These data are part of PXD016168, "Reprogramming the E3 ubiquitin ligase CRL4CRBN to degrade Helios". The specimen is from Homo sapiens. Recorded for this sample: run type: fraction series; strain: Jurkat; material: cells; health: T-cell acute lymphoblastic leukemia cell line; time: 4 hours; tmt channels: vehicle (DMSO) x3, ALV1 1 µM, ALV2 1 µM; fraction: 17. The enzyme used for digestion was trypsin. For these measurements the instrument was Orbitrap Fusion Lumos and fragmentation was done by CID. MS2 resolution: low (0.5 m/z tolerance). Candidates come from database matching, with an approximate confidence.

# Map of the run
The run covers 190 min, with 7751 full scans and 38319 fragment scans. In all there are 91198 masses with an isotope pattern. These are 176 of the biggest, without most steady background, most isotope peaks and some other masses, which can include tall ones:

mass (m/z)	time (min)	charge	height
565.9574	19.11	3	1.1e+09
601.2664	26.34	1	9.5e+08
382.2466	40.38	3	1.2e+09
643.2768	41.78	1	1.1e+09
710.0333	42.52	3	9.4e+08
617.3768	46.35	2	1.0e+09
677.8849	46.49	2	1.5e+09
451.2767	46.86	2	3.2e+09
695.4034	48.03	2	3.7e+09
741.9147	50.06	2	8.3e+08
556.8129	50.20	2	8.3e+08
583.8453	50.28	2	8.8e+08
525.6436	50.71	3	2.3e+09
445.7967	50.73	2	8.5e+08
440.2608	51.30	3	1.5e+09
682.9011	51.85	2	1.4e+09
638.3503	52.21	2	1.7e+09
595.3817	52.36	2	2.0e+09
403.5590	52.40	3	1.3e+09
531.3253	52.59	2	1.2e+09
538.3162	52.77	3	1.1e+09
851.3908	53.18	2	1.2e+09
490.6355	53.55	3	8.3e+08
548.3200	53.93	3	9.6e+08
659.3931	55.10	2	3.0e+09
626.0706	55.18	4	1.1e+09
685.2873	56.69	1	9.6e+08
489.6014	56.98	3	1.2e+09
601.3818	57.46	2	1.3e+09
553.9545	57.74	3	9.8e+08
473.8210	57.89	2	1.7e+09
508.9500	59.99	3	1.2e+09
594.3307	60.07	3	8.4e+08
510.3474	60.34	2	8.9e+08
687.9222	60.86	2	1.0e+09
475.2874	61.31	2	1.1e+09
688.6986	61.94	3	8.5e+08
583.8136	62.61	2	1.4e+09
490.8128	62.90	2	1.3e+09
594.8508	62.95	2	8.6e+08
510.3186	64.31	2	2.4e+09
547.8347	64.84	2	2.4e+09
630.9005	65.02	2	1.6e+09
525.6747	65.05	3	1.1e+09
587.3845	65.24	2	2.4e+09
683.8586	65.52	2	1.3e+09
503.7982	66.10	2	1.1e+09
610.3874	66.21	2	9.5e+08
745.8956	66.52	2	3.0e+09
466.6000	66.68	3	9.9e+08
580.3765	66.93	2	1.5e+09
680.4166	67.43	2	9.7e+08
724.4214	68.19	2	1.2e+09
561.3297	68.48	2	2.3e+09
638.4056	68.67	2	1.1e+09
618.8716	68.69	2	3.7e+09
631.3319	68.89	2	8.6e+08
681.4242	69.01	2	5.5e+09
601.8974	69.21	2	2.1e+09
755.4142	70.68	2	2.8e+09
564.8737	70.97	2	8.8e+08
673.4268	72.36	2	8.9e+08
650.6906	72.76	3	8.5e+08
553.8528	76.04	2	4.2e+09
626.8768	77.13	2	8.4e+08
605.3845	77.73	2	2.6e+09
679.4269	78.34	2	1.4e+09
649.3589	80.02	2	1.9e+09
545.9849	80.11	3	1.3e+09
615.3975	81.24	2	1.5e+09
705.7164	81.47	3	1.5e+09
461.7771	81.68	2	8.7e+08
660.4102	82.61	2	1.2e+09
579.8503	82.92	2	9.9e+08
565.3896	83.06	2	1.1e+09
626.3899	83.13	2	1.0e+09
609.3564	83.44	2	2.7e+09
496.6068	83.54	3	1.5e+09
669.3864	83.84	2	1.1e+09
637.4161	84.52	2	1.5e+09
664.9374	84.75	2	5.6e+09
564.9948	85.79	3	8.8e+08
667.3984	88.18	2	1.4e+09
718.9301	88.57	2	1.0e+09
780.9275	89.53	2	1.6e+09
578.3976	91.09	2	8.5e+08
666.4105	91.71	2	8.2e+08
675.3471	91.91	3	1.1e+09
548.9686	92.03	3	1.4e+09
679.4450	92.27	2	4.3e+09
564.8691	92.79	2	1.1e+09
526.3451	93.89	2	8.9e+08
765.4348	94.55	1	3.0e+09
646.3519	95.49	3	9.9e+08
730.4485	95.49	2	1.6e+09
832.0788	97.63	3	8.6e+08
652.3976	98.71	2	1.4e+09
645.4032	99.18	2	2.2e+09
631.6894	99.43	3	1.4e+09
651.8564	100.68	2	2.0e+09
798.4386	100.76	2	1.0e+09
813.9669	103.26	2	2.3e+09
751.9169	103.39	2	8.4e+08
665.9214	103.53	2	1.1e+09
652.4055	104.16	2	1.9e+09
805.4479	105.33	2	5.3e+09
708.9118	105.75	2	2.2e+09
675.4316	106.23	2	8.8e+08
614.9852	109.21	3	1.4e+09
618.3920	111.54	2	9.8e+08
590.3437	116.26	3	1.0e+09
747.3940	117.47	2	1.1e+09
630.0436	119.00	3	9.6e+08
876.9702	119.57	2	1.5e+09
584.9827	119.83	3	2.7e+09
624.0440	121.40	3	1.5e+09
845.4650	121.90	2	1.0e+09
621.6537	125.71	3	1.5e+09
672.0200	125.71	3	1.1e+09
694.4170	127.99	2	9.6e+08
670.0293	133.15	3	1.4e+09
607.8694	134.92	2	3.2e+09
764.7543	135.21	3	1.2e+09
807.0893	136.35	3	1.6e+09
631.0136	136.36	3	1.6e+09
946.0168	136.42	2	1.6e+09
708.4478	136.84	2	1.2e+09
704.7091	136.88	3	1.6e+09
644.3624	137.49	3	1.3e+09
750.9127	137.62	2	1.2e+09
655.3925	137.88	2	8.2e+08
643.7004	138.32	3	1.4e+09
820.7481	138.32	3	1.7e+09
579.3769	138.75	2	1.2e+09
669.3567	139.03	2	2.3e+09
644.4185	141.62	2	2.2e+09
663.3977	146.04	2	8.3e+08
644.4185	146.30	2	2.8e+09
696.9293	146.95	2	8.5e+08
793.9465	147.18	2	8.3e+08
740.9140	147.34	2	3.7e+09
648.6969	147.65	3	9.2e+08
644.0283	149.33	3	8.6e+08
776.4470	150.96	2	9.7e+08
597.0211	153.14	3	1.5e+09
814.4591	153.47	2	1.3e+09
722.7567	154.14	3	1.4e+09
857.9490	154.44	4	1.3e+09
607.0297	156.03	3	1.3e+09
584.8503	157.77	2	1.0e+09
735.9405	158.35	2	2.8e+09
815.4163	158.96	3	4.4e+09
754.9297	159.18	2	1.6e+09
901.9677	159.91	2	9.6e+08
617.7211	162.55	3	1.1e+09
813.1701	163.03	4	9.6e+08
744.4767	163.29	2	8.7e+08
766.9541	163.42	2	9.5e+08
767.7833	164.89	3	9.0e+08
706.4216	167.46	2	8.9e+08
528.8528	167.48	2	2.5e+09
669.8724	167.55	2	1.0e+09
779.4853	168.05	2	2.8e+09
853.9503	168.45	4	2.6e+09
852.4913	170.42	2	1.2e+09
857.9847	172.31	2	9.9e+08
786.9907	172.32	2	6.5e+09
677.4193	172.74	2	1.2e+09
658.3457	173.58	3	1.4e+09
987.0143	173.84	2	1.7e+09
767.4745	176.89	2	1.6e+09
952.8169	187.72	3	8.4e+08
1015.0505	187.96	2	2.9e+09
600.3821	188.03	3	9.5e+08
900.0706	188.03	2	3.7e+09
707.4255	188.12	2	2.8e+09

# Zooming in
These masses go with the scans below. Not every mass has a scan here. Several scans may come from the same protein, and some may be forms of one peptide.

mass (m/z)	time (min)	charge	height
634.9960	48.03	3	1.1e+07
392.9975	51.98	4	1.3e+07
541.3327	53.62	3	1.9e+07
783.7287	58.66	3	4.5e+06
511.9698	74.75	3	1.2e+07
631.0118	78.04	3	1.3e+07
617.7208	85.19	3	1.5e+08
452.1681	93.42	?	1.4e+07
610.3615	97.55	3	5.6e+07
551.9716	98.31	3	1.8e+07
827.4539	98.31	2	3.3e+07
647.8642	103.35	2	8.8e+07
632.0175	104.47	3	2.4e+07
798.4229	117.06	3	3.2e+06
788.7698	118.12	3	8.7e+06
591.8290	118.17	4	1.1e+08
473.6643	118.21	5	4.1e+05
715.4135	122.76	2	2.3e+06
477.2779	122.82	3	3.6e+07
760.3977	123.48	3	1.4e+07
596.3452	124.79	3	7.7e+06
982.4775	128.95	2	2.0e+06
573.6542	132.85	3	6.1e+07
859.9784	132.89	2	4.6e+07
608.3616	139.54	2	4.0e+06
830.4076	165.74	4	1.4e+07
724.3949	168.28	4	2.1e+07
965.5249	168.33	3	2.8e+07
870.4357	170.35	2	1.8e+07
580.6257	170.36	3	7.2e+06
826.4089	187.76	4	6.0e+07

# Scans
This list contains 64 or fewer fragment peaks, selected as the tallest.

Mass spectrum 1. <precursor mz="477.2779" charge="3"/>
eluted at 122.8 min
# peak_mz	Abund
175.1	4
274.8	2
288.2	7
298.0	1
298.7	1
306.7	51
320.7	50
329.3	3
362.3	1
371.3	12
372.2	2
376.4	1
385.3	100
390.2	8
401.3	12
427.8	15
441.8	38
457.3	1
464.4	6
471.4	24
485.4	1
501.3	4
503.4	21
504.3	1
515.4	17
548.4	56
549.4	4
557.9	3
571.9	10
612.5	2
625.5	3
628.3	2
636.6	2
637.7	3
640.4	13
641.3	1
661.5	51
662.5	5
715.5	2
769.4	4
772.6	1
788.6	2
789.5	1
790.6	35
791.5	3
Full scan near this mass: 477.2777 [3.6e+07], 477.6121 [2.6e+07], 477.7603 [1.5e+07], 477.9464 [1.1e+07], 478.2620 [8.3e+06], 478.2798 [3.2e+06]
Interpretation: [TMT6plex]-C[Carbamidomethyl]LHEIFLLR
Conf.: confident
Also possible: none close
Peak annotations: 175.1 -> y1, 288.2 -> y2, 401.3 -> y3, 548.4 -> y4, 661.5 -> y5, 790.6 -> y6, 464.4 -> y7++, 390.2 -> b1, 503.4 -> b2, 640.4 -> b3, 320.7 -> b3++, 769.4 -> b4, 385.3 -> b4++, 441.8 -> b5++, 515.4 -> b6++, 571.9 -> b7++, 471.4 -> precursor-H2O+++, 504.3 -> b2 isotope, 549.4 -> y4 isotope, 641.3 -> b3 isotope, 662.5 -> y5 isotope, 791.5 -> y6 isotope

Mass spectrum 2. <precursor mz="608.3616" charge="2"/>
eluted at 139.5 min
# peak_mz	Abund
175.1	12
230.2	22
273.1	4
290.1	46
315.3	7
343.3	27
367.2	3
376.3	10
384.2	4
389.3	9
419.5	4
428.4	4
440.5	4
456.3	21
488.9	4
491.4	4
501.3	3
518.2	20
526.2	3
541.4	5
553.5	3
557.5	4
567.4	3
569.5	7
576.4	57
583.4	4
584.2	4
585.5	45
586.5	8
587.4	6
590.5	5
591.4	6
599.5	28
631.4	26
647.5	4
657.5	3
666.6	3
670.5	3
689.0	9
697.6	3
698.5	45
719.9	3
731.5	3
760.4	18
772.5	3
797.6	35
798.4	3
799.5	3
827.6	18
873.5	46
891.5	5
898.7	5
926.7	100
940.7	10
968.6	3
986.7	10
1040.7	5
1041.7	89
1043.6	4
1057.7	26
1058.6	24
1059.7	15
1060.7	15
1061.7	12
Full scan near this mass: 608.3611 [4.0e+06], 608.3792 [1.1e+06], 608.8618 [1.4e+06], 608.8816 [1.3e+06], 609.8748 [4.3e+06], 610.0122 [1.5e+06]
Interpretation: [TMT6plex]-LIERGGWR
Conf.: possible
Also possible: none close
Peak annotations: 175.1 -> y1, 631.4 -> y5, 760.4 -> y6, 873.5 -> y7, 343.3 -> b1, 456.3 -> b2, 585.5 -> b3, 1041.7 -> b7, 567.4 -> b3-H2O, 315.3 -> a1, 557.5 -> a3, 599.5 -> precursor-H2O++, 586.5 -> b3 isotope

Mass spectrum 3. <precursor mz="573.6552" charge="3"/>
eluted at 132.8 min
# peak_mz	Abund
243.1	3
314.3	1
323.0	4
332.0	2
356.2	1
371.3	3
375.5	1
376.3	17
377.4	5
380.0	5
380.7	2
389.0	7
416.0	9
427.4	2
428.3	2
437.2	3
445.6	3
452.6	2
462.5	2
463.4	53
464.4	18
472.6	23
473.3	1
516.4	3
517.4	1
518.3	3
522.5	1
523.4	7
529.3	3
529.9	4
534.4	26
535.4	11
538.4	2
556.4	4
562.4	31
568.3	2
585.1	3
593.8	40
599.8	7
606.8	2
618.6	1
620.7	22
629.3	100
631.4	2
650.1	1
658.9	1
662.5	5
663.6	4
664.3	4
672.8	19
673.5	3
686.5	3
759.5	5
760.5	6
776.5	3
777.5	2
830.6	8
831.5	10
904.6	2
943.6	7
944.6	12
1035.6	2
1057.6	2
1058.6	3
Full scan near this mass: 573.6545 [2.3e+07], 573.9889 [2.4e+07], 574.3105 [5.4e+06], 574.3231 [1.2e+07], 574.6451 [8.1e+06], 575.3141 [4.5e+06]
Interpretation: [TMT6plex]-DWVEALNQASK[TMT6plex]
Conf.: confident
Also possible: none close
Peak annotations: 376.3 -> y1, 463.4 -> y2, 534.4 -> y3, 662.5 -> y4, 332.0 -> y4++, 776.5 -> y5, 389.0 -> y5++, 445.6 -> y6++, 759.5 -> b4, 830.6 -> b5, 416.0 -> b5++, 943.6 -> b6, 472.6 -> b6++, 1057.6 -> b7, 529.3 -> b7++, 593.8 -> b8++, 629.3 -> b9++, 672.8 -> b10++, 516.4 -> y3-H2O, 377.4 -> y1 isotope, 464.4 -> y2 isotope, 517.4 -> y3-H2O isotope, 535.4 -> y3 isotope, 777.5 -> y5 isotope

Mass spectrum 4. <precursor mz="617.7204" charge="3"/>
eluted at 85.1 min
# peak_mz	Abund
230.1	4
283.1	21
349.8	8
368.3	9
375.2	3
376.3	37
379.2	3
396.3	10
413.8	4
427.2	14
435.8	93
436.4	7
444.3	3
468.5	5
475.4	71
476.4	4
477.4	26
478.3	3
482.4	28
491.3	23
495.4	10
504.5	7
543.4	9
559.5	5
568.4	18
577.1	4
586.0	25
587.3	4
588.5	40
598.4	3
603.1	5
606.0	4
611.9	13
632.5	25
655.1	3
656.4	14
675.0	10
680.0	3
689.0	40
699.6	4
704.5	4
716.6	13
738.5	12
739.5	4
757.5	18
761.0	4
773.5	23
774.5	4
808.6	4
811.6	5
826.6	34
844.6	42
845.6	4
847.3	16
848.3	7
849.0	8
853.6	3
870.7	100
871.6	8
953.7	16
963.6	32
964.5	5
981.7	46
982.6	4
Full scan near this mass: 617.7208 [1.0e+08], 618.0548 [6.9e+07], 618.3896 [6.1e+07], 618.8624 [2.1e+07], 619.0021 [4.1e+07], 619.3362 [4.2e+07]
Interpretation: [TMT6plex]-TIVITSHPGQIVK[TMT6plex]
Conf.: confident
Also possible: none close
Peak annotations: 376.3 -> y1, 475.4 -> y2, 588.5 -> y3, 716.6 -> y4, 773.5 -> y5, 870.7 -> y6, 435.8 -> y6++, 504.5 -> y7++, 598.4 -> y9++, 655.1 -> y10++, 704.5 -> y11++, 761.0 -> y12++, 444.3 -> b2, 543.4 -> b3, 656.4 -> b4, 757.5 -> b5, 844.6 -> b6, 981.7 -> b7, 491.3 -> b7++, 568.4 -> b9++, 632.5 -> b10++, 689.0 -> b11++, 738.5 -> b12++, 699.6 -> y4-NH3, 853.6 -> y6-NH3, 826.6 -> b6-H2O, 413.8 -> b6-H2O++, 963.6 -> b7-H2O, 482.4 -> b7-H2O++, 680.0 -> b11-H2O++, 611.9 -> precursor-H2O+++, 476.4 -> y2 isotope, 774.5 -> y5 isotope, 845.6 -> b6 isotope, 871.6 -> y6 isotope, 964.5 -> b7-H2O isotope, 982.6 -> b7 isotope

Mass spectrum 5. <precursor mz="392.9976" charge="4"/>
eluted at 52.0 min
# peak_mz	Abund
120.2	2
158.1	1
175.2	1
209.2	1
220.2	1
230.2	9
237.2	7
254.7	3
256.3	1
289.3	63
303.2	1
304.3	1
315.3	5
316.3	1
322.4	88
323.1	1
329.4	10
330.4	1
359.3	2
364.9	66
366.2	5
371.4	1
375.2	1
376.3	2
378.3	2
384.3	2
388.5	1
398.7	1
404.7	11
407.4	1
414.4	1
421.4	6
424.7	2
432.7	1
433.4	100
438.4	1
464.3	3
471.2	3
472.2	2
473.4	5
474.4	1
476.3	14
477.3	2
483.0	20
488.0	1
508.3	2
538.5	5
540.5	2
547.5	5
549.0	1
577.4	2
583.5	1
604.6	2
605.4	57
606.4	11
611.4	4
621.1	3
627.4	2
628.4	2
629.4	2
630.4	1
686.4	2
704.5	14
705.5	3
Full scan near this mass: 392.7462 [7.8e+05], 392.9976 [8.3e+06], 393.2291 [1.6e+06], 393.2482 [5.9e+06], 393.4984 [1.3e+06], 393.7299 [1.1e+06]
Interpretation: [TMT6plex]-VFEVHVRPK[TMT6plex]
Conf.: confident
Also possible: none close
Peak annotations: 376.3 -> y1, 473.4 -> y2, 237.2 -> y2++, 315.3 -> y3++, 364.9 -> y4++, 433.4 -> y5++, 289.3 -> y5+++, 483.0 -> y6++, 322.4 -> y6+++, 547.5 -> y7++, 621.1 -> y8++, 329.4 -> b1, 476.3 -> b2, 605.4 -> b3, 704.5 -> b4, 421.4 -> b5++, 538.5 -> y7-H2O++, 577.4 -> a3, 474.4 -> y2 isotope, 477.3 -> b2 isotope, 606.4 -> b3 isotope, 705.5 -> b4 isotope

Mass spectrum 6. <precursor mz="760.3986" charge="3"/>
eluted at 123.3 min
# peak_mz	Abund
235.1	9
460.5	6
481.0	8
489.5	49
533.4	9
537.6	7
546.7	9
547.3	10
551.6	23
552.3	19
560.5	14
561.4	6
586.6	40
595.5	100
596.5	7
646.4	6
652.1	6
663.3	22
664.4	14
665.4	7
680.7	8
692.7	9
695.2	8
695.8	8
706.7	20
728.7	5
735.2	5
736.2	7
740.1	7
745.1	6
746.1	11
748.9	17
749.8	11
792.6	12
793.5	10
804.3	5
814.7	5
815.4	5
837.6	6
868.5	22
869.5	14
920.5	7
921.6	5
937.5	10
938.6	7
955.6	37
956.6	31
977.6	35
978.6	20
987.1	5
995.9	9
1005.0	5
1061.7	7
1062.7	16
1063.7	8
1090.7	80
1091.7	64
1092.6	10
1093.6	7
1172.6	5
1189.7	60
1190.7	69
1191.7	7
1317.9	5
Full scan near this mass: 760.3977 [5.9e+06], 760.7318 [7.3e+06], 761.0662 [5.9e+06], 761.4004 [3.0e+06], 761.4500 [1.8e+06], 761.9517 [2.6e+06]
Interpretation: [TMT6plex]-YASLQQGLPHSGGFFSTPR
Conf.: confident
Also possible: none close
Peak annotations: 460.5 -> y4, 868.5 -> y8, 955.6 -> y9, 546.7 -> y10++, 1189.7 -> y11, 595.5 -> y11++, 652.1 -> y12++, 680.7 -> y13++, 792.6 -> b5, 920.5 -> b6, 977.6 -> b7, 489.5 -> b7++, 1090.7 -> b8, 663.3 -> b10++, 706.7 -> b11++, 735.2 -> b12++, 937.5 -> y9-H2O, 1172.6 -> y11-NH3, 586.6 -> y11-H2O++, 533.4 -> b3-H2O, 646.4 -> b4-H2O, 1062.7 -> a8, 869.5 -> y8 isotope, 921.6 -> b6 isotope, 938.6 -> y9-H2O isotope, 978.6 -> b7 isotope, 1091.7 -> b8 isotope

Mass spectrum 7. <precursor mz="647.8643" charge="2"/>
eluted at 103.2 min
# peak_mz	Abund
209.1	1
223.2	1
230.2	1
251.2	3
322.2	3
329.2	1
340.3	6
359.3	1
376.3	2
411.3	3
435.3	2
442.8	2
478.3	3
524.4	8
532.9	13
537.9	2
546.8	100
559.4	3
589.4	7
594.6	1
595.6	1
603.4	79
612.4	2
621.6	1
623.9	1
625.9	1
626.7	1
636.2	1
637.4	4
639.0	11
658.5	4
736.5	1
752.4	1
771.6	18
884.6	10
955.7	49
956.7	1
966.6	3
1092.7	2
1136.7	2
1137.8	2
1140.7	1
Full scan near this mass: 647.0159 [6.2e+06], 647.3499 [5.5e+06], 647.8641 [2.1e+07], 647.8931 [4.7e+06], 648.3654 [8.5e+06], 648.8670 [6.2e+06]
Interpretation: [TMT6plex]-ELSPDIAHLA
Conf.: confident
Also possible: none close
Peak annotations: 340.3 -> y3, 411.3 -> y4, 524.4 -> y5, 559.4 -> b3, 771.6 -> b5, 884.6 -> b6, 955.7 -> b7, 1092.7 -> b8, 546.8 -> b8++, 603.4 -> b9++, 322.2 -> y3-H2O, 537.9 -> b8-H2O++, 639.0 -> precursor-H2O++, 956.7 -> b7 isotope

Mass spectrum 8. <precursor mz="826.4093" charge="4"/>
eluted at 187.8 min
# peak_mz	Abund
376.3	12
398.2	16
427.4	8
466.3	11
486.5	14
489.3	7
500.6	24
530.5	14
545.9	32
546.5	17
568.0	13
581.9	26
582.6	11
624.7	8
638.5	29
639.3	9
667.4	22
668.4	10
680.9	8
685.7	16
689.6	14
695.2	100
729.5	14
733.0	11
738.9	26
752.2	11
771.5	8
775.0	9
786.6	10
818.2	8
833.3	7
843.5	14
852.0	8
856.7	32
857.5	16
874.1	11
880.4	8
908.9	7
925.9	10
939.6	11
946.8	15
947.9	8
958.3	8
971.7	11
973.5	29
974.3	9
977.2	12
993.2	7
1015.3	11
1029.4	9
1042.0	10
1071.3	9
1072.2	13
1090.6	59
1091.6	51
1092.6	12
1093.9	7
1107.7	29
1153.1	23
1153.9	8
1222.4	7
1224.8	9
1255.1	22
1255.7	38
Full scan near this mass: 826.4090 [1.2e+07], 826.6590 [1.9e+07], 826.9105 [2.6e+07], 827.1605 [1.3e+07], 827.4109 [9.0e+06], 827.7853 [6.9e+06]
Interpretation: [TMT6plex]-ANDHQGFYLLNSIIEHMPPESVDQYR
Conf.: confident
Also possible: none close
Peak annotations: 466.3 -> y3, 1090.6 -> y9, 545.9 -> y9++, 958.3 -> y16++, 1071.3 -> y18++, 1255.1 -> y21++, 530.5 -> b3, 667.4 -> b4, 500.6 -> b7++, 581.9 -> b8++, 638.5 -> b9++, 752.2 -> b11++, 852.0 -> b13++, 908.9 -> b14++, 1042.0 -> b16++, 946.8 -> b23+++, 398.2 -> b5++ or b2-NH3, 668.4 -> b4 isotope, 1091.6 -> y9 isotope

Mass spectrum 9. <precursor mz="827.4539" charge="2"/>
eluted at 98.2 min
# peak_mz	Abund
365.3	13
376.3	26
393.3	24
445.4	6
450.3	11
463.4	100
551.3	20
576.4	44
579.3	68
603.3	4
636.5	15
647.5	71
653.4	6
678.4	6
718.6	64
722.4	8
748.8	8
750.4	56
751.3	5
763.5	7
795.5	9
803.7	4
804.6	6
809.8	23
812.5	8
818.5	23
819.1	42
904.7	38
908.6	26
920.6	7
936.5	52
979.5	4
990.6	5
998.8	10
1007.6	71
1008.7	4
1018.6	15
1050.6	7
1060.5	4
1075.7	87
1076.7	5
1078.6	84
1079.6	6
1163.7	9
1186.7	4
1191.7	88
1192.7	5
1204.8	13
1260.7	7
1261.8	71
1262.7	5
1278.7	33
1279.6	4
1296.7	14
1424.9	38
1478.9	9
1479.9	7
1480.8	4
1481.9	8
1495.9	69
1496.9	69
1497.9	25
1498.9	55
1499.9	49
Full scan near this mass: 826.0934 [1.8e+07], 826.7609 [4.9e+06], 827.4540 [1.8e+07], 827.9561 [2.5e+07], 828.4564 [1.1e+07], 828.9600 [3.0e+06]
Interpretation: [TMT6plex]-YGEGNWAAISK[TMT6plex]
Conf.: confident
Also possible: none close
Peak annotations: 376.3 -> y1, 463.4 -> y2, 576.4 -> y3, 647.5 -> y4, 718.6 -> y5, 904.7 -> y6, 1018.6 -> y7, 1075.7 -> y8, 1204.8 -> y9, 1261.8 -> y10, 393.3 -> b1, 450.3 -> b2, 579.3 -> b3, 636.5 -> b4, 750.4 -> b5, 936.5 -> b6, 1007.6 -> b7, 1078.6 -> b8, 1191.7 -> b9, 1278.7 -> b10, 445.4 -> y2-H2O, 1186.7 -> y9-H2O, 990.6 -> b7-NH3, 1060.5 -> b8-H2O, 1260.7 -> b10-H2O, 365.3 -> a1, 551.3 -> a3, 722.4 -> a5, 908.6 -> a6, 979.5 -> a7, 1050.6 -> a8, 1163.7 -> a9, 818.5 -> precursor-H2O++, 751.3 -> b5 isotope, 1008.7 -> b7 isotope, 1076.7 -> y8 isotope, 1079.6 -> b8 isotope, 1192.7 -> b9 isotope, 1262.7 -> y10 isotope, 1279.6 -> b10 isotope

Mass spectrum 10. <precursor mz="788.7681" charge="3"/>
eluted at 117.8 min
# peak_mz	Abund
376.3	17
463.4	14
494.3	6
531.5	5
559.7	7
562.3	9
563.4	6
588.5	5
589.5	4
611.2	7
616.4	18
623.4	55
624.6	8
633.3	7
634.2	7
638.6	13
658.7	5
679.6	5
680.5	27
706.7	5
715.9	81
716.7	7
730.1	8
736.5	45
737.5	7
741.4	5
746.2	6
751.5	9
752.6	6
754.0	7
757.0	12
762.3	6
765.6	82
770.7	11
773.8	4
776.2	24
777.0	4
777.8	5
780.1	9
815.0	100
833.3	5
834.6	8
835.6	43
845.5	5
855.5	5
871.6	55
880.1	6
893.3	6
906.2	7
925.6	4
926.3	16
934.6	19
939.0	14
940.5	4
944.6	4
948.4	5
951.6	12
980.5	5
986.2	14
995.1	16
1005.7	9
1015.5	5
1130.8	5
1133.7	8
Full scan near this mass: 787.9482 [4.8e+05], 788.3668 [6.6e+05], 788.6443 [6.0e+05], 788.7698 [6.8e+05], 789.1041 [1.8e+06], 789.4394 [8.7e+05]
Interpretation: [TMT6plex]-AHVSPHEMLQAVVLC[Carbamidomethyl]SK[TMT6plex]
Conf.: confident
Also possible: none close
Peak annotations: 376.3 -> y1, 463.4 -> y2, 623.4 -> y3, 736.5 -> y4, 835.6 -> y5, 934.6 -> y6, 1005.7 -> y7, 1133.7 -> y8, 754.0 -> y11++, 616.4 -> b9++, 715.9 -> b11++, 765.6 -> b12++, 815.0 -> b13++, 951.6 -> b15++, 995.1 -> b16++, 986.2 -> b16-H2O++, 680.5 -> b10++ or y10-H2O++, 624.6 -> y3 isotope, 737.5 -> y4 isotope

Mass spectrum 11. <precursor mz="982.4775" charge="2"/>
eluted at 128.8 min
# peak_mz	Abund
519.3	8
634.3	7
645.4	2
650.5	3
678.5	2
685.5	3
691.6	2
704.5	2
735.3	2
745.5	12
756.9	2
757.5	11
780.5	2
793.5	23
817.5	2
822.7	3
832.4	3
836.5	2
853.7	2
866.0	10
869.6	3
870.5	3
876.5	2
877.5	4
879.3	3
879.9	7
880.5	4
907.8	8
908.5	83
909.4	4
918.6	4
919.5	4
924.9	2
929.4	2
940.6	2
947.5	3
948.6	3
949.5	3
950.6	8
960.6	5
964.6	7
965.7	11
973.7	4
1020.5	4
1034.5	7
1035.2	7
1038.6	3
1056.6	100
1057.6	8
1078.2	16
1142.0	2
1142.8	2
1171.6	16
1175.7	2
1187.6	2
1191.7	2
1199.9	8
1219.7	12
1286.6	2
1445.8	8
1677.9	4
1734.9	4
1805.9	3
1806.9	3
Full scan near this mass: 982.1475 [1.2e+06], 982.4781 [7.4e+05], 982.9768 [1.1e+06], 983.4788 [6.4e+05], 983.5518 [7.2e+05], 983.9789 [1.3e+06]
Interpretation: [TMT6plex]-GPMYDDPTLPEGWTR
Conf.: probable
Also possible: none close
Peak annotations: 519.3 -> y4, 745.5 -> y6, 1056.6 -> y9, 1171.6 -> y10, 1286.6 -> y11, 1677.9 -> y14, 678.5 -> b4, 793.5 -> b5, 908.5 -> b6, 1219.7 -> b9, 1445.8 -> b11, 1038.6 -> y9-H2O, 650.5 -> a4, 880.5 -> a6, 973.7 -> precursor-H2O++, 909.4 -> b6 isotope, 1057.6 -> y9 isotope

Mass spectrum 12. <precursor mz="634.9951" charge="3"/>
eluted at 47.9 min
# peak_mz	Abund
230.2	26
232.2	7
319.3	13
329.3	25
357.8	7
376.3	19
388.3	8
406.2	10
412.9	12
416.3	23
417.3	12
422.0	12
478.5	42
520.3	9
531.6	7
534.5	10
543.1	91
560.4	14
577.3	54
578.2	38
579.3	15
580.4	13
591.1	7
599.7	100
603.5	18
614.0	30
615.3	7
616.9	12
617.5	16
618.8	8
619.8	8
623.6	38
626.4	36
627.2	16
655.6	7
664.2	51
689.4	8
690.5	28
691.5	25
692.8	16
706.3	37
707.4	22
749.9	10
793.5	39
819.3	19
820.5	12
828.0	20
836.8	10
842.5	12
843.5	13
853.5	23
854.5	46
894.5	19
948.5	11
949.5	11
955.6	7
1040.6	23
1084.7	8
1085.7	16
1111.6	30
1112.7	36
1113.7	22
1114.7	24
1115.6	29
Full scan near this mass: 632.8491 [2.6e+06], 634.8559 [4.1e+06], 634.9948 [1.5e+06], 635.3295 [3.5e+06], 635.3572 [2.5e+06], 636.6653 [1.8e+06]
Interpretation: [TMT6plex]-VPSNSQLEIEGNSSGR
Conf.: probable
Also possible: none close
Peak annotations: 232.2 -> y2, 319.3 -> y3, 406.2 -> y4, 520.3 -> y5, 577.3 -> y6, 706.3 -> y7, 819.3 -> y8, 948.5 -> y9, 531.6 -> y10++, 329.3 -> b1, 357.8 -> b5++, 842.5 -> b6, 955.6 -> b7, 478.5 -> b7++, 1084.7 -> b8, 543.1 -> b8++, 599.7 -> b9++, 664.2 -> b10++, 692.8 -> b11++, 836.8 -> b14++, 388.3 -> y4-H2O, 689.4 -> y7-NH3, 707.4 -> y7 isotope, 820.5 -> y8 isotope

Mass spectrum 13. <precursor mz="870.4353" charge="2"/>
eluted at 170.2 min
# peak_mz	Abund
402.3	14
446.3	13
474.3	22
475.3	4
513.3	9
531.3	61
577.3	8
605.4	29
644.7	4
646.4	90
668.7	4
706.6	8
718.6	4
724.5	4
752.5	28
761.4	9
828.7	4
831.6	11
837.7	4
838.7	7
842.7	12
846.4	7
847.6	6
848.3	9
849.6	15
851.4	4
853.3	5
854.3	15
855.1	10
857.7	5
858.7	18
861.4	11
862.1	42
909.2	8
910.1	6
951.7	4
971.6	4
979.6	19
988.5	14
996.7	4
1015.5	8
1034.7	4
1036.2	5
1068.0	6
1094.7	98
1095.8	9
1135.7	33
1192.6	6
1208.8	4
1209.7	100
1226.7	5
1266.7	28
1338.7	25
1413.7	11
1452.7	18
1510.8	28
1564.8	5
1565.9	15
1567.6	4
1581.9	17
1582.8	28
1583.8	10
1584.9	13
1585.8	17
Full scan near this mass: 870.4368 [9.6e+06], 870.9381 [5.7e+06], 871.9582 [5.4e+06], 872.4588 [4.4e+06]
Interpretation: [TMT6plex]-PFMFNLDDENIR
Conf.: confident
Also possible: none close
Peak annotations: 402.3 -> y3, 531.3 -> y4, 646.4 -> y5, 761.4 -> y6, 988.5 -> y8, 1135.7 -> y9, 1266.7 -> y10, 1413.7 -> y11, 474.3 -> b2, 605.4 -> b3, 752.5 -> b4, 979.6 -> b6, 1094.7 -> b7, 1209.7 -> b8, 1338.7 -> b9, 1452.7 -> b10, 1565.9 -> b11, 513.3 -> y4-H2O, 971.6 -> y8-NH3, 849.6 -> b5-NH3, 1192.6 -> b8-NH3, 446.3 -> a2, 577.3 -> a3, 724.5 -> a4, 838.7 -> a5, 951.7 -> a6, 861.4 -> precursor-H2O++, 475.3 -> b2 isotope, 1095.8 -> b7 isotope

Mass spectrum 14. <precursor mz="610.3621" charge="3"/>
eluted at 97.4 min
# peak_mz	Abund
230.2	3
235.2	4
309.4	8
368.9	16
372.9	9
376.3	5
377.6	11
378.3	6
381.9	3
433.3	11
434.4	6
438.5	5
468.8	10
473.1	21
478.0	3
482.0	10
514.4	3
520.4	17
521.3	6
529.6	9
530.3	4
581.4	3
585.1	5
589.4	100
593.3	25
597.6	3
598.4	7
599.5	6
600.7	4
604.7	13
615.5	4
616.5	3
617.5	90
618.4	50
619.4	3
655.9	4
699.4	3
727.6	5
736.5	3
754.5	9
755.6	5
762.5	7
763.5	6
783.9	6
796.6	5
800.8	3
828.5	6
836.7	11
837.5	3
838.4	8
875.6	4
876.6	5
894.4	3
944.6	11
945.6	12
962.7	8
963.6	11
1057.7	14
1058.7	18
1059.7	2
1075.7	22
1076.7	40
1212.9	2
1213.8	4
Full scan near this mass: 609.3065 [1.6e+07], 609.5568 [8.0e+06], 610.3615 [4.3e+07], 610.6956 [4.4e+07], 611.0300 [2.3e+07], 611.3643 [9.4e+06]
Interpretation: [TMT6plex]-GQVTFLSIHPSGK[TMT6plex]
Conf.: confident
Also possible: none close
Peak annotations: 376.3 -> y1, 433.3 -> y2, 520.4 -> y3, 617.5 -> y4, 309.4 -> y4++, 754.5 -> y5, 478.0 -> y7++, 514.4 -> b3, 615.5 -> b4, 762.5 -> b5, 875.6 -> b6, 438.5 -> b6++, 962.7 -> b7, 482.0 -> b7++, 1075.7 -> b8, 1212.9 -> b9, 727.6 -> b12++, 736.5 -> y5-H2O, 468.8 -> y7-H2O++, 944.6 -> b7-H2O, 1057.7 -> b8-H2O, 1058.7 -> b8-NH3, 529.6 -> b8-H2O++, 604.7 -> precursor-H2O+++, 521.3 -> y3 isotope, 755.6 -> y5 isotope, 1059.7 -> b8-NH3 isotope

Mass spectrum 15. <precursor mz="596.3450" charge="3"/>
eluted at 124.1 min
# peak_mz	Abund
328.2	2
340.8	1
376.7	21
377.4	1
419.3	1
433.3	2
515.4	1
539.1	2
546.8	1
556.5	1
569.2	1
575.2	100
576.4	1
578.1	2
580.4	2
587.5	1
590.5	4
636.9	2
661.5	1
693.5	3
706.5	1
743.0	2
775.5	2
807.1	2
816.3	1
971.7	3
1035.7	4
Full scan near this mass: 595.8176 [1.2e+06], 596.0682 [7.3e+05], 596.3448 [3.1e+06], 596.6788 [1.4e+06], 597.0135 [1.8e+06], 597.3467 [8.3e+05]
Interpretation: [TMT6plex]-RPPGDIM[Oxidation]FLLVQR
Conf.: confident
Also possible: none close
Peak annotations: 775.5 -> y6, 1035.7 -> y8, 376.7 -> b5++, 693.5 -> b10++, 590.5 -> precursor-H2O+++

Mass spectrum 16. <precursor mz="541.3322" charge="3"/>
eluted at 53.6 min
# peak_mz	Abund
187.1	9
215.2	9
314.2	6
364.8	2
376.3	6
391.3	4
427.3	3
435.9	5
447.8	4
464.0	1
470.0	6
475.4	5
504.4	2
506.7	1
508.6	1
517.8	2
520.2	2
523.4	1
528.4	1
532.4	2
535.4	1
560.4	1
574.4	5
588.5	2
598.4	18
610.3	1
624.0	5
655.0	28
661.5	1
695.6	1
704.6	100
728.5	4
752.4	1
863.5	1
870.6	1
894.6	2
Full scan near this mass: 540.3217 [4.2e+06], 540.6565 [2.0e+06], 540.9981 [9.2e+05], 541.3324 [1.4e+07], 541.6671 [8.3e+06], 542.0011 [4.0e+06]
Relative to scan 4, this peptide measures about 229.16 Da lighter. Shared peaks include scan 4's y1, y2, y6, y6++, y7++, y9++, y10++ and y11++. Shifted by that mass, divided by the ion's charge: that scan's b2 to 215.2, b3 to 314.2, b4 to 427.3, b7 to 752.4, b11++ to 574.4.
Interpretation: TIVITSHPGQIVK[TMT6plex]
Conf.: confident
Also possible: none close
Peak annotations: 376.3 -> y1, 475.4 -> y2, 870.6 -> y6, 435.9 -> y6++, 504.4 -> y7++, 598.4 -> y9++, 655.0 -> y10++, 704.6 -> y11++, 470.0 -> y11+++, 215.2 -> b2, 314.2 -> b3, 427.3 -> b4, 752.4 -> b7, 574.4 -> b11++, 624.0 -> b12++, 187.1 -> a2

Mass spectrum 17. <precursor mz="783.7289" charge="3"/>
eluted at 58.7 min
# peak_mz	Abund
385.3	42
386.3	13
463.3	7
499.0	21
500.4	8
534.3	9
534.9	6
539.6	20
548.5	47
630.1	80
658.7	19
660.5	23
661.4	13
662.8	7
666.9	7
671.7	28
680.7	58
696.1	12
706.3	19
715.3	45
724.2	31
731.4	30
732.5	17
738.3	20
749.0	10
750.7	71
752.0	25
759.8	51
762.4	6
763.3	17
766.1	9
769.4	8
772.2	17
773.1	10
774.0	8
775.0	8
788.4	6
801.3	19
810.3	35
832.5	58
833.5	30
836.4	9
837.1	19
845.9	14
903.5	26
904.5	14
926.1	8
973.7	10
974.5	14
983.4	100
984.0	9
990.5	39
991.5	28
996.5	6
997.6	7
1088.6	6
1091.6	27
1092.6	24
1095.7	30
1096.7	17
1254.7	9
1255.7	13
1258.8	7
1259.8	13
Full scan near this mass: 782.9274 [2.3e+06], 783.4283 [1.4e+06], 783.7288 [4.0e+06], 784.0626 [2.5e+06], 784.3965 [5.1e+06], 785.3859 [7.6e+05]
Interpretation: [TMT6plex]-PRPEEASVYTSATAC[Carbamidomethyl]DPIR
Conf.: confident
Also possible: none close
Peak annotations: 385.3 -> y3, 500.4 -> y4, 660.5 -> y5, 731.4 -> y6, 832.5 -> y7, 903.5 -> y8, 990.5 -> y9, 1091.6 -> y10, 1254.7 -> y11, 996.5 -> b7, 499.0 -> b7++, 1095.7 -> b8, 548.5 -> b8++, 1258.8 -> b9, 630.1 -> b9++, 680.7 -> b10++, 724.2 -> b11++, 759.8 -> b12++, 810.3 -> b13++, 845.9 -> b14++, 983.4 -> b16++, 386.3 -> y3 isotope, 661.4 -> y5 isotope, 732.5 -> y6 isotope, 833.5 -> y7 isotope, 904.5 -> y8 isotope, 991.5 -> y9 isotope, 1096.7 -> b8 isotope

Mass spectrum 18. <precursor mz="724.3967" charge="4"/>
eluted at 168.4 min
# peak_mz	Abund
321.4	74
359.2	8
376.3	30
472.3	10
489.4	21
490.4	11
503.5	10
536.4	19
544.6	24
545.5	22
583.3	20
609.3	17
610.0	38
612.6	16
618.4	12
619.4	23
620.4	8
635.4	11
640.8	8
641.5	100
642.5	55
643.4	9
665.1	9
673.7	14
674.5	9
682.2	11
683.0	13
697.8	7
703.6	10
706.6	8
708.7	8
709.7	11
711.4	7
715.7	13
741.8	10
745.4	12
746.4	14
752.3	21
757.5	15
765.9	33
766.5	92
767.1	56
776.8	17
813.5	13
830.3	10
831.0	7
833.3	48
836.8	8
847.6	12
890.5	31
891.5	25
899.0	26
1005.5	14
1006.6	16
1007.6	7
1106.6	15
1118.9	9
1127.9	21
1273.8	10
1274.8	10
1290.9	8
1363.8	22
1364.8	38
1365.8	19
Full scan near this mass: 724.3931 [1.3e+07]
Interpretation: [TMT6plex]-FELPMGTTEQPPLPQQTQPPAK[TMT6plex] at M+1
Conf.: probable
Also possible: none close
Peak annotations: 376.3 -> y1, 544.6 -> y3, 641.5 -> y4, 321.4 -> y4++, 612.6 -> y9++, 765.9 -> y12++, 830.3 -> y13++, 619.4 -> b3, 847.6 -> b5, 1005.5 -> b7, 1106.6 -> b8, 1363.8 -> b10, 708.7 -> y11-H2O++, 620.4 -> b3 isotope, 642.5 -> y4 isotope

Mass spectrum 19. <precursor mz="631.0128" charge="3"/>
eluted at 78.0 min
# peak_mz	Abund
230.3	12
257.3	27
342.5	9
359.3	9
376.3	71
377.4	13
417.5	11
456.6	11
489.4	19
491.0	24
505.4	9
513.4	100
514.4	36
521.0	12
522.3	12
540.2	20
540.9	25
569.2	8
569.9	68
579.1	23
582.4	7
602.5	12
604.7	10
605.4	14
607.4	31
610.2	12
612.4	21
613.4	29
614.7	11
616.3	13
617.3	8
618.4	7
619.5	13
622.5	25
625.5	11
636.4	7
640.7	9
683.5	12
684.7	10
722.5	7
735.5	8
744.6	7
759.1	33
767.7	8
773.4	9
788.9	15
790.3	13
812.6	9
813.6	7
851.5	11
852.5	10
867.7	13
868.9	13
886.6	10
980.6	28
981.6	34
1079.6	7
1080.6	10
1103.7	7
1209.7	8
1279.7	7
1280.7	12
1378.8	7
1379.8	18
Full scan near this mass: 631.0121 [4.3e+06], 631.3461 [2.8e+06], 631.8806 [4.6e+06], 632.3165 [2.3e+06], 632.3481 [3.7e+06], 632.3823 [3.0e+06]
Interpretation: [TMT6plex]-EYLSEEVQ[Deamidated]AVHK[TMT6plex]
Conf.: confident
Also possible: none close
Peak annotations: 376.3 -> y1, 513.4 -> y2, 257.3 -> y2++, 612.4 -> y3, 683.5 -> y4, 342.5 -> y4++, 812.6 -> y5, 456.6 -> y6++, 521.0 -> y7++, 359.3 -> b1, 522.3 -> b2, 722.5 -> b4, 851.5 -> b5, 980.6 -> b6, 491.0 -> b6++, 1079.6 -> b7, 540.2 -> b7++, 1279.7 -> b9, 640.7 -> b9++, 1378.8 -> b10, 607.4 -> a3, 377.4 -> y1 isotope, 514.4 -> y2 isotope

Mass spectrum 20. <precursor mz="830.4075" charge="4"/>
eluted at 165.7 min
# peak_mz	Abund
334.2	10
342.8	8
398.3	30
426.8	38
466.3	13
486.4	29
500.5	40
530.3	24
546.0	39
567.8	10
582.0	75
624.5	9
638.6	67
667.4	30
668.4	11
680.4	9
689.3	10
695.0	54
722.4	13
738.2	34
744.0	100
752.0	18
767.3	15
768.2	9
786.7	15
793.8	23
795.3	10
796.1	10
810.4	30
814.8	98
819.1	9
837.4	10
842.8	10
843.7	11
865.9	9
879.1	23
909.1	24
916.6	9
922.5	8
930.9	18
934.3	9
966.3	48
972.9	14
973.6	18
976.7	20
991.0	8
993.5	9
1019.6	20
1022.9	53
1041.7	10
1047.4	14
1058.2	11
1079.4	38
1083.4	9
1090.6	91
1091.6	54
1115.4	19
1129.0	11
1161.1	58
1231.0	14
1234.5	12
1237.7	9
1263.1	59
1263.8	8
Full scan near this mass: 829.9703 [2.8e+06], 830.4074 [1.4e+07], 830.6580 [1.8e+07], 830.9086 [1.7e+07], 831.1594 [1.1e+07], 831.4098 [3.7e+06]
Against scan 8, the neutral mass is about 15.99 Da heavier. Shared peaks include that scan's b7++, b8++, b9++, b11++, b16++, y3, y9 and y9++. Shifted by that mass, divided by the ion's charge: scan 8's y16++ to 966.3, y18++ to 1079.4, y21++ to 1263.1.
Interpretation: [TMT6plex]-ANDHQGFYLLNSIIEHM[Oxidation]PPESVDQYR
Conf.: confident
Also possible: none close
Peak annotations: 466.3 -> y3, 680.4 -> y5, 767.3 -> y6, 993.5 -> y8, 1090.6 -> y9, 546.0 -> y9++, 1237.7 -> y10, 865.9 -> y14++, 966.3 -> y16++, 1022.9 -> y17++, 1079.4 -> y18++, 1161.1 -> y19++, 1234.5 -> y20++, 1263.1 -> y21++, 530.3 -> b3, 667.4 -> b4, 334.2 -> b4++, 426.8 -> b6++, 500.5 -> b7++, 582.0 -> b8++, 638.6 -> b9++, 752.0 -> b11++, 972.9 -> b15++, 1041.7 -> b16++, 1115.4 -> b17++, 744.0 -> b17+++, 398.3 -> b2-NH3 or b5++, 695.0 -> b10++ or b16+++, 795.3 -> b5 or b12++, 668.4 -> b4 isotope, 768.2 -> y6 isotope, 1091.6 -> y9 isotope

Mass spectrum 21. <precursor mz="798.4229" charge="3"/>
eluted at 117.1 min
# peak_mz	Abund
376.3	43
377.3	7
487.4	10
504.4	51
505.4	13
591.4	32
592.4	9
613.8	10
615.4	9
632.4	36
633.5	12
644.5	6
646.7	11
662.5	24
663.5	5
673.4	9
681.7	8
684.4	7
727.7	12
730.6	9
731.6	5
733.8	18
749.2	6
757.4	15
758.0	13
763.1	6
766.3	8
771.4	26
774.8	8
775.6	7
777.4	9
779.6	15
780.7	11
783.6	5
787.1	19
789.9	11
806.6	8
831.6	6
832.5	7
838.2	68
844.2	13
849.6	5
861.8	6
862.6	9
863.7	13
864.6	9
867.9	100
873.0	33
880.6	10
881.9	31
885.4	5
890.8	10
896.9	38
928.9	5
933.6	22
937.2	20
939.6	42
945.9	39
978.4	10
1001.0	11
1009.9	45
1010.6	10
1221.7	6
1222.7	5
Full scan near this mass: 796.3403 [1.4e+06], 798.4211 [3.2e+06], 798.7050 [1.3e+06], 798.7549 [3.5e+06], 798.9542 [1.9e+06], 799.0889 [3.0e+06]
Interpretation: NLAHPVIQNFSYETFQQK[TMT6plex]
Conf.: confident
Also possible: none close
Peak annotations: 376.3 -> y1, 504.4 -> y2, 779.6 -> y4, 880.6 -> y5, 1221.7 -> b11, 757.4 -> b13++, 945.9 -> b16++, 1009.9 -> b17++, 487.4 -> y2-NH3, 862.6 -> y5-H2O, 615.4 -> b6-NH3 or y3-NH3, 632.4 -> y3 or b6, 881.9 -> y12++ or b15++, 377.3 -> y1 isotope, 505.4 -> y2 isotope, 1222.7 -> b11 isotope

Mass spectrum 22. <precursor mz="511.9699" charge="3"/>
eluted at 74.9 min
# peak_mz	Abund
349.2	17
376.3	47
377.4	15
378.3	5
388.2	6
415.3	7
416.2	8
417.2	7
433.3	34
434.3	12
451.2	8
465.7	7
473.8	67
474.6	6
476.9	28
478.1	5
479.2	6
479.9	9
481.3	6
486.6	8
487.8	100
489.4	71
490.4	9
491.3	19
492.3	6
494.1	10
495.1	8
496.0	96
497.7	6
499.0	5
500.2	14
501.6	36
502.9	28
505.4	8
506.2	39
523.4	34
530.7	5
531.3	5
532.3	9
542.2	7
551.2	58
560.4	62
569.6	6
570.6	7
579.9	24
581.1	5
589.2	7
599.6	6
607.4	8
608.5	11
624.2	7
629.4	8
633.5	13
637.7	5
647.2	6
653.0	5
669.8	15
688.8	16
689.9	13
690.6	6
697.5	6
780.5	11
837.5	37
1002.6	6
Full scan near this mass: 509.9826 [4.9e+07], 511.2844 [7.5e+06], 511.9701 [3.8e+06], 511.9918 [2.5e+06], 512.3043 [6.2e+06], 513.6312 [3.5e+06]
Interpretation: [TMT6plex]-QFQFGHALK[TMT6plex]
Conf.: confident
Also possible: none close
Peak annotations: 376.3 -> y1, 489.4 -> y2, 560.4 -> y3, 697.5 -> y4, 349.2 -> y4++, 451.2 -> y6++, 505.4 -> b2, 633.5 -> b3, 780.5 -> b4, 837.5 -> b5, 487.8 -> b6++, 523.4 -> b7++, 579.9 -> b8++, 506.2 -> precursor-H2O+++, 377.4 -> y1 isotope, 490.4 -> y2 isotope

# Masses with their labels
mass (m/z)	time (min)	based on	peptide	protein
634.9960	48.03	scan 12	[TMT6plex]-VPSNSQLEIEGNSSGR	SMARCA2
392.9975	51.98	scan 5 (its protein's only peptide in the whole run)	[TMT6plex]-VFEVHVRPK[TMT6plex]	ICAM2 (rests on one peptide)
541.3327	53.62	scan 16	TIVITSHPGQIVK[TMT6plex]	DNAJA1
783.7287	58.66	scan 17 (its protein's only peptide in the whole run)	[TMT6plex]-PRPEEASVYTSATAC[Carbamidomethyl]DPIR	KDM5D (rests on one peptide)
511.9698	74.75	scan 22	[TMT6plex]-QFQFGHALK[TMT6plex]	AGPS
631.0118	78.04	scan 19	[TMT6plex]-EYLSEEVQ[Deamidated]AVHK[TMT6plex]	USP39
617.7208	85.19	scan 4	[TMT6plex]-TIVITSHPGQIVK[TMT6plex]	DNAJA1
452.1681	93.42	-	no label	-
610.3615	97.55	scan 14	[TMT6plex]-GQVTFLSIHPSGK[TMT6plex]	PAK1IP1
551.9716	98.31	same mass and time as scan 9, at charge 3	[TMT6plex]-YGEGNWAAISK[TMT6plex]	TERF2
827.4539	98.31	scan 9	[TMT6plex]-YGEGNWAAISK[TMT6plex]	TERF2
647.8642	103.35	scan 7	[TMT6plex]-ELSPDIAHLA	LRRC47
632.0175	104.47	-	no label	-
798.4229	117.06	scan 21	NLAHPVIQNFSYETFQQK[TMT6plex]	TERF2
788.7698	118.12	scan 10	[TMT6plex]-AHVSPHEMLQAVVLC[Carbamidomethyl]SK[TMT6plex]	USP39
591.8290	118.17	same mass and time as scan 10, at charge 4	[TMT6plex]-AHVSPHEMLQAVVLC[Carbamidomethyl]SK[TMT6plex]	USP39
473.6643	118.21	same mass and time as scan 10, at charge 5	[TMT6plex]-AHVSPHEMLQAVVLC[Carbamidomethyl]SK[TMT6plex]	USP39
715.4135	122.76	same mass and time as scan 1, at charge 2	[TMT6plex]-C[Carbamidomethyl]LHEIFLLR	AGPS
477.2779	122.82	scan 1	[TMT6plex]-C[Carbamidomethyl]LHEIFLLR	AGPS
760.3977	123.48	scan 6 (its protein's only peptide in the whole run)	[TMT6plex]-YASLQQGLPHSGGFFSTPR	AP5Z1 (rests on one peptide)
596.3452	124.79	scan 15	[TMT6plex]-RPPGDIM[Oxidation]FLLVQR	USP39
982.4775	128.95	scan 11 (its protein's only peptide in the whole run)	[TMT6plex]-GPMYDDPTLPEGWTR	MECP2 (rests on one peptide)
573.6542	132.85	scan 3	[TMT6plex]-DWVEALNQASK[TMT6plex]	PLEKHA2
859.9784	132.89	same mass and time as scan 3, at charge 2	[TMT6plex]-DWVEALNQASK[TMT6plex]	PLEKHA2
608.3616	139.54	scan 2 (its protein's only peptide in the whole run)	[TMT6plex]-LIERGGWR (uncertain)	SPACA6, if the peptide is right (rests on one peptide)
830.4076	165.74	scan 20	[TMT6plex]-ANDHQGFYLLNSIIEHM[Oxidation]PPESVDQYR	CSE1L
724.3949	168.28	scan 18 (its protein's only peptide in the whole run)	[TMT6plex]-FELPMGTTEQPPLPQQTQPPAK[TMT6plex] at M+1	CPSF4 (rests on one peptide)
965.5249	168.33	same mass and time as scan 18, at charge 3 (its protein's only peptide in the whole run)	[TMT6plex]-FELPMGTTEQPPLPQQTQPPAK[TMT6plex] at M+1	CPSF4 (rests on one peptide)
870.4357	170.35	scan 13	[TMT6plex]-PFMFNLDDENIR	PLEKHA2
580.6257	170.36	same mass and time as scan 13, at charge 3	[TMT6plex]-PFMFNLDDENIR	PLEKHA2
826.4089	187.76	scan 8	[TMT6plex]-ANDHQGFYLLNSIIEHMPPESVDQYR	CSE1L

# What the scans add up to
- Scans 1 and 22: 2 peptides of Alkyldihydroxyacetonephosphate synthase, peroxisomal (AGPS, O00116). These scans cover residues 190-198 and 425-433 of its 658 residues.
- Scans 3 and 13: 2 peptides of Pleckstrin homology domain-containing family A member 2 (PLEKHA2, Q9HB19). These scans cover residues 103-113 and 410-421 of its 425 residues.
- Scans 9 and 21: 2 peptides of Telomeric repeat-binding factor 2 (TERF2, Q15554). These scans cover residues 245-262 and 507-517 of its 542 residues.
- Scans 10, 15 and 19: 3 peptides of Ubiquitin carboxyl-terminal hydrolase 39 (USP39, Q53GS9). These scans cover residues 264-276, 292-308 and 482-493 of its 565 residues.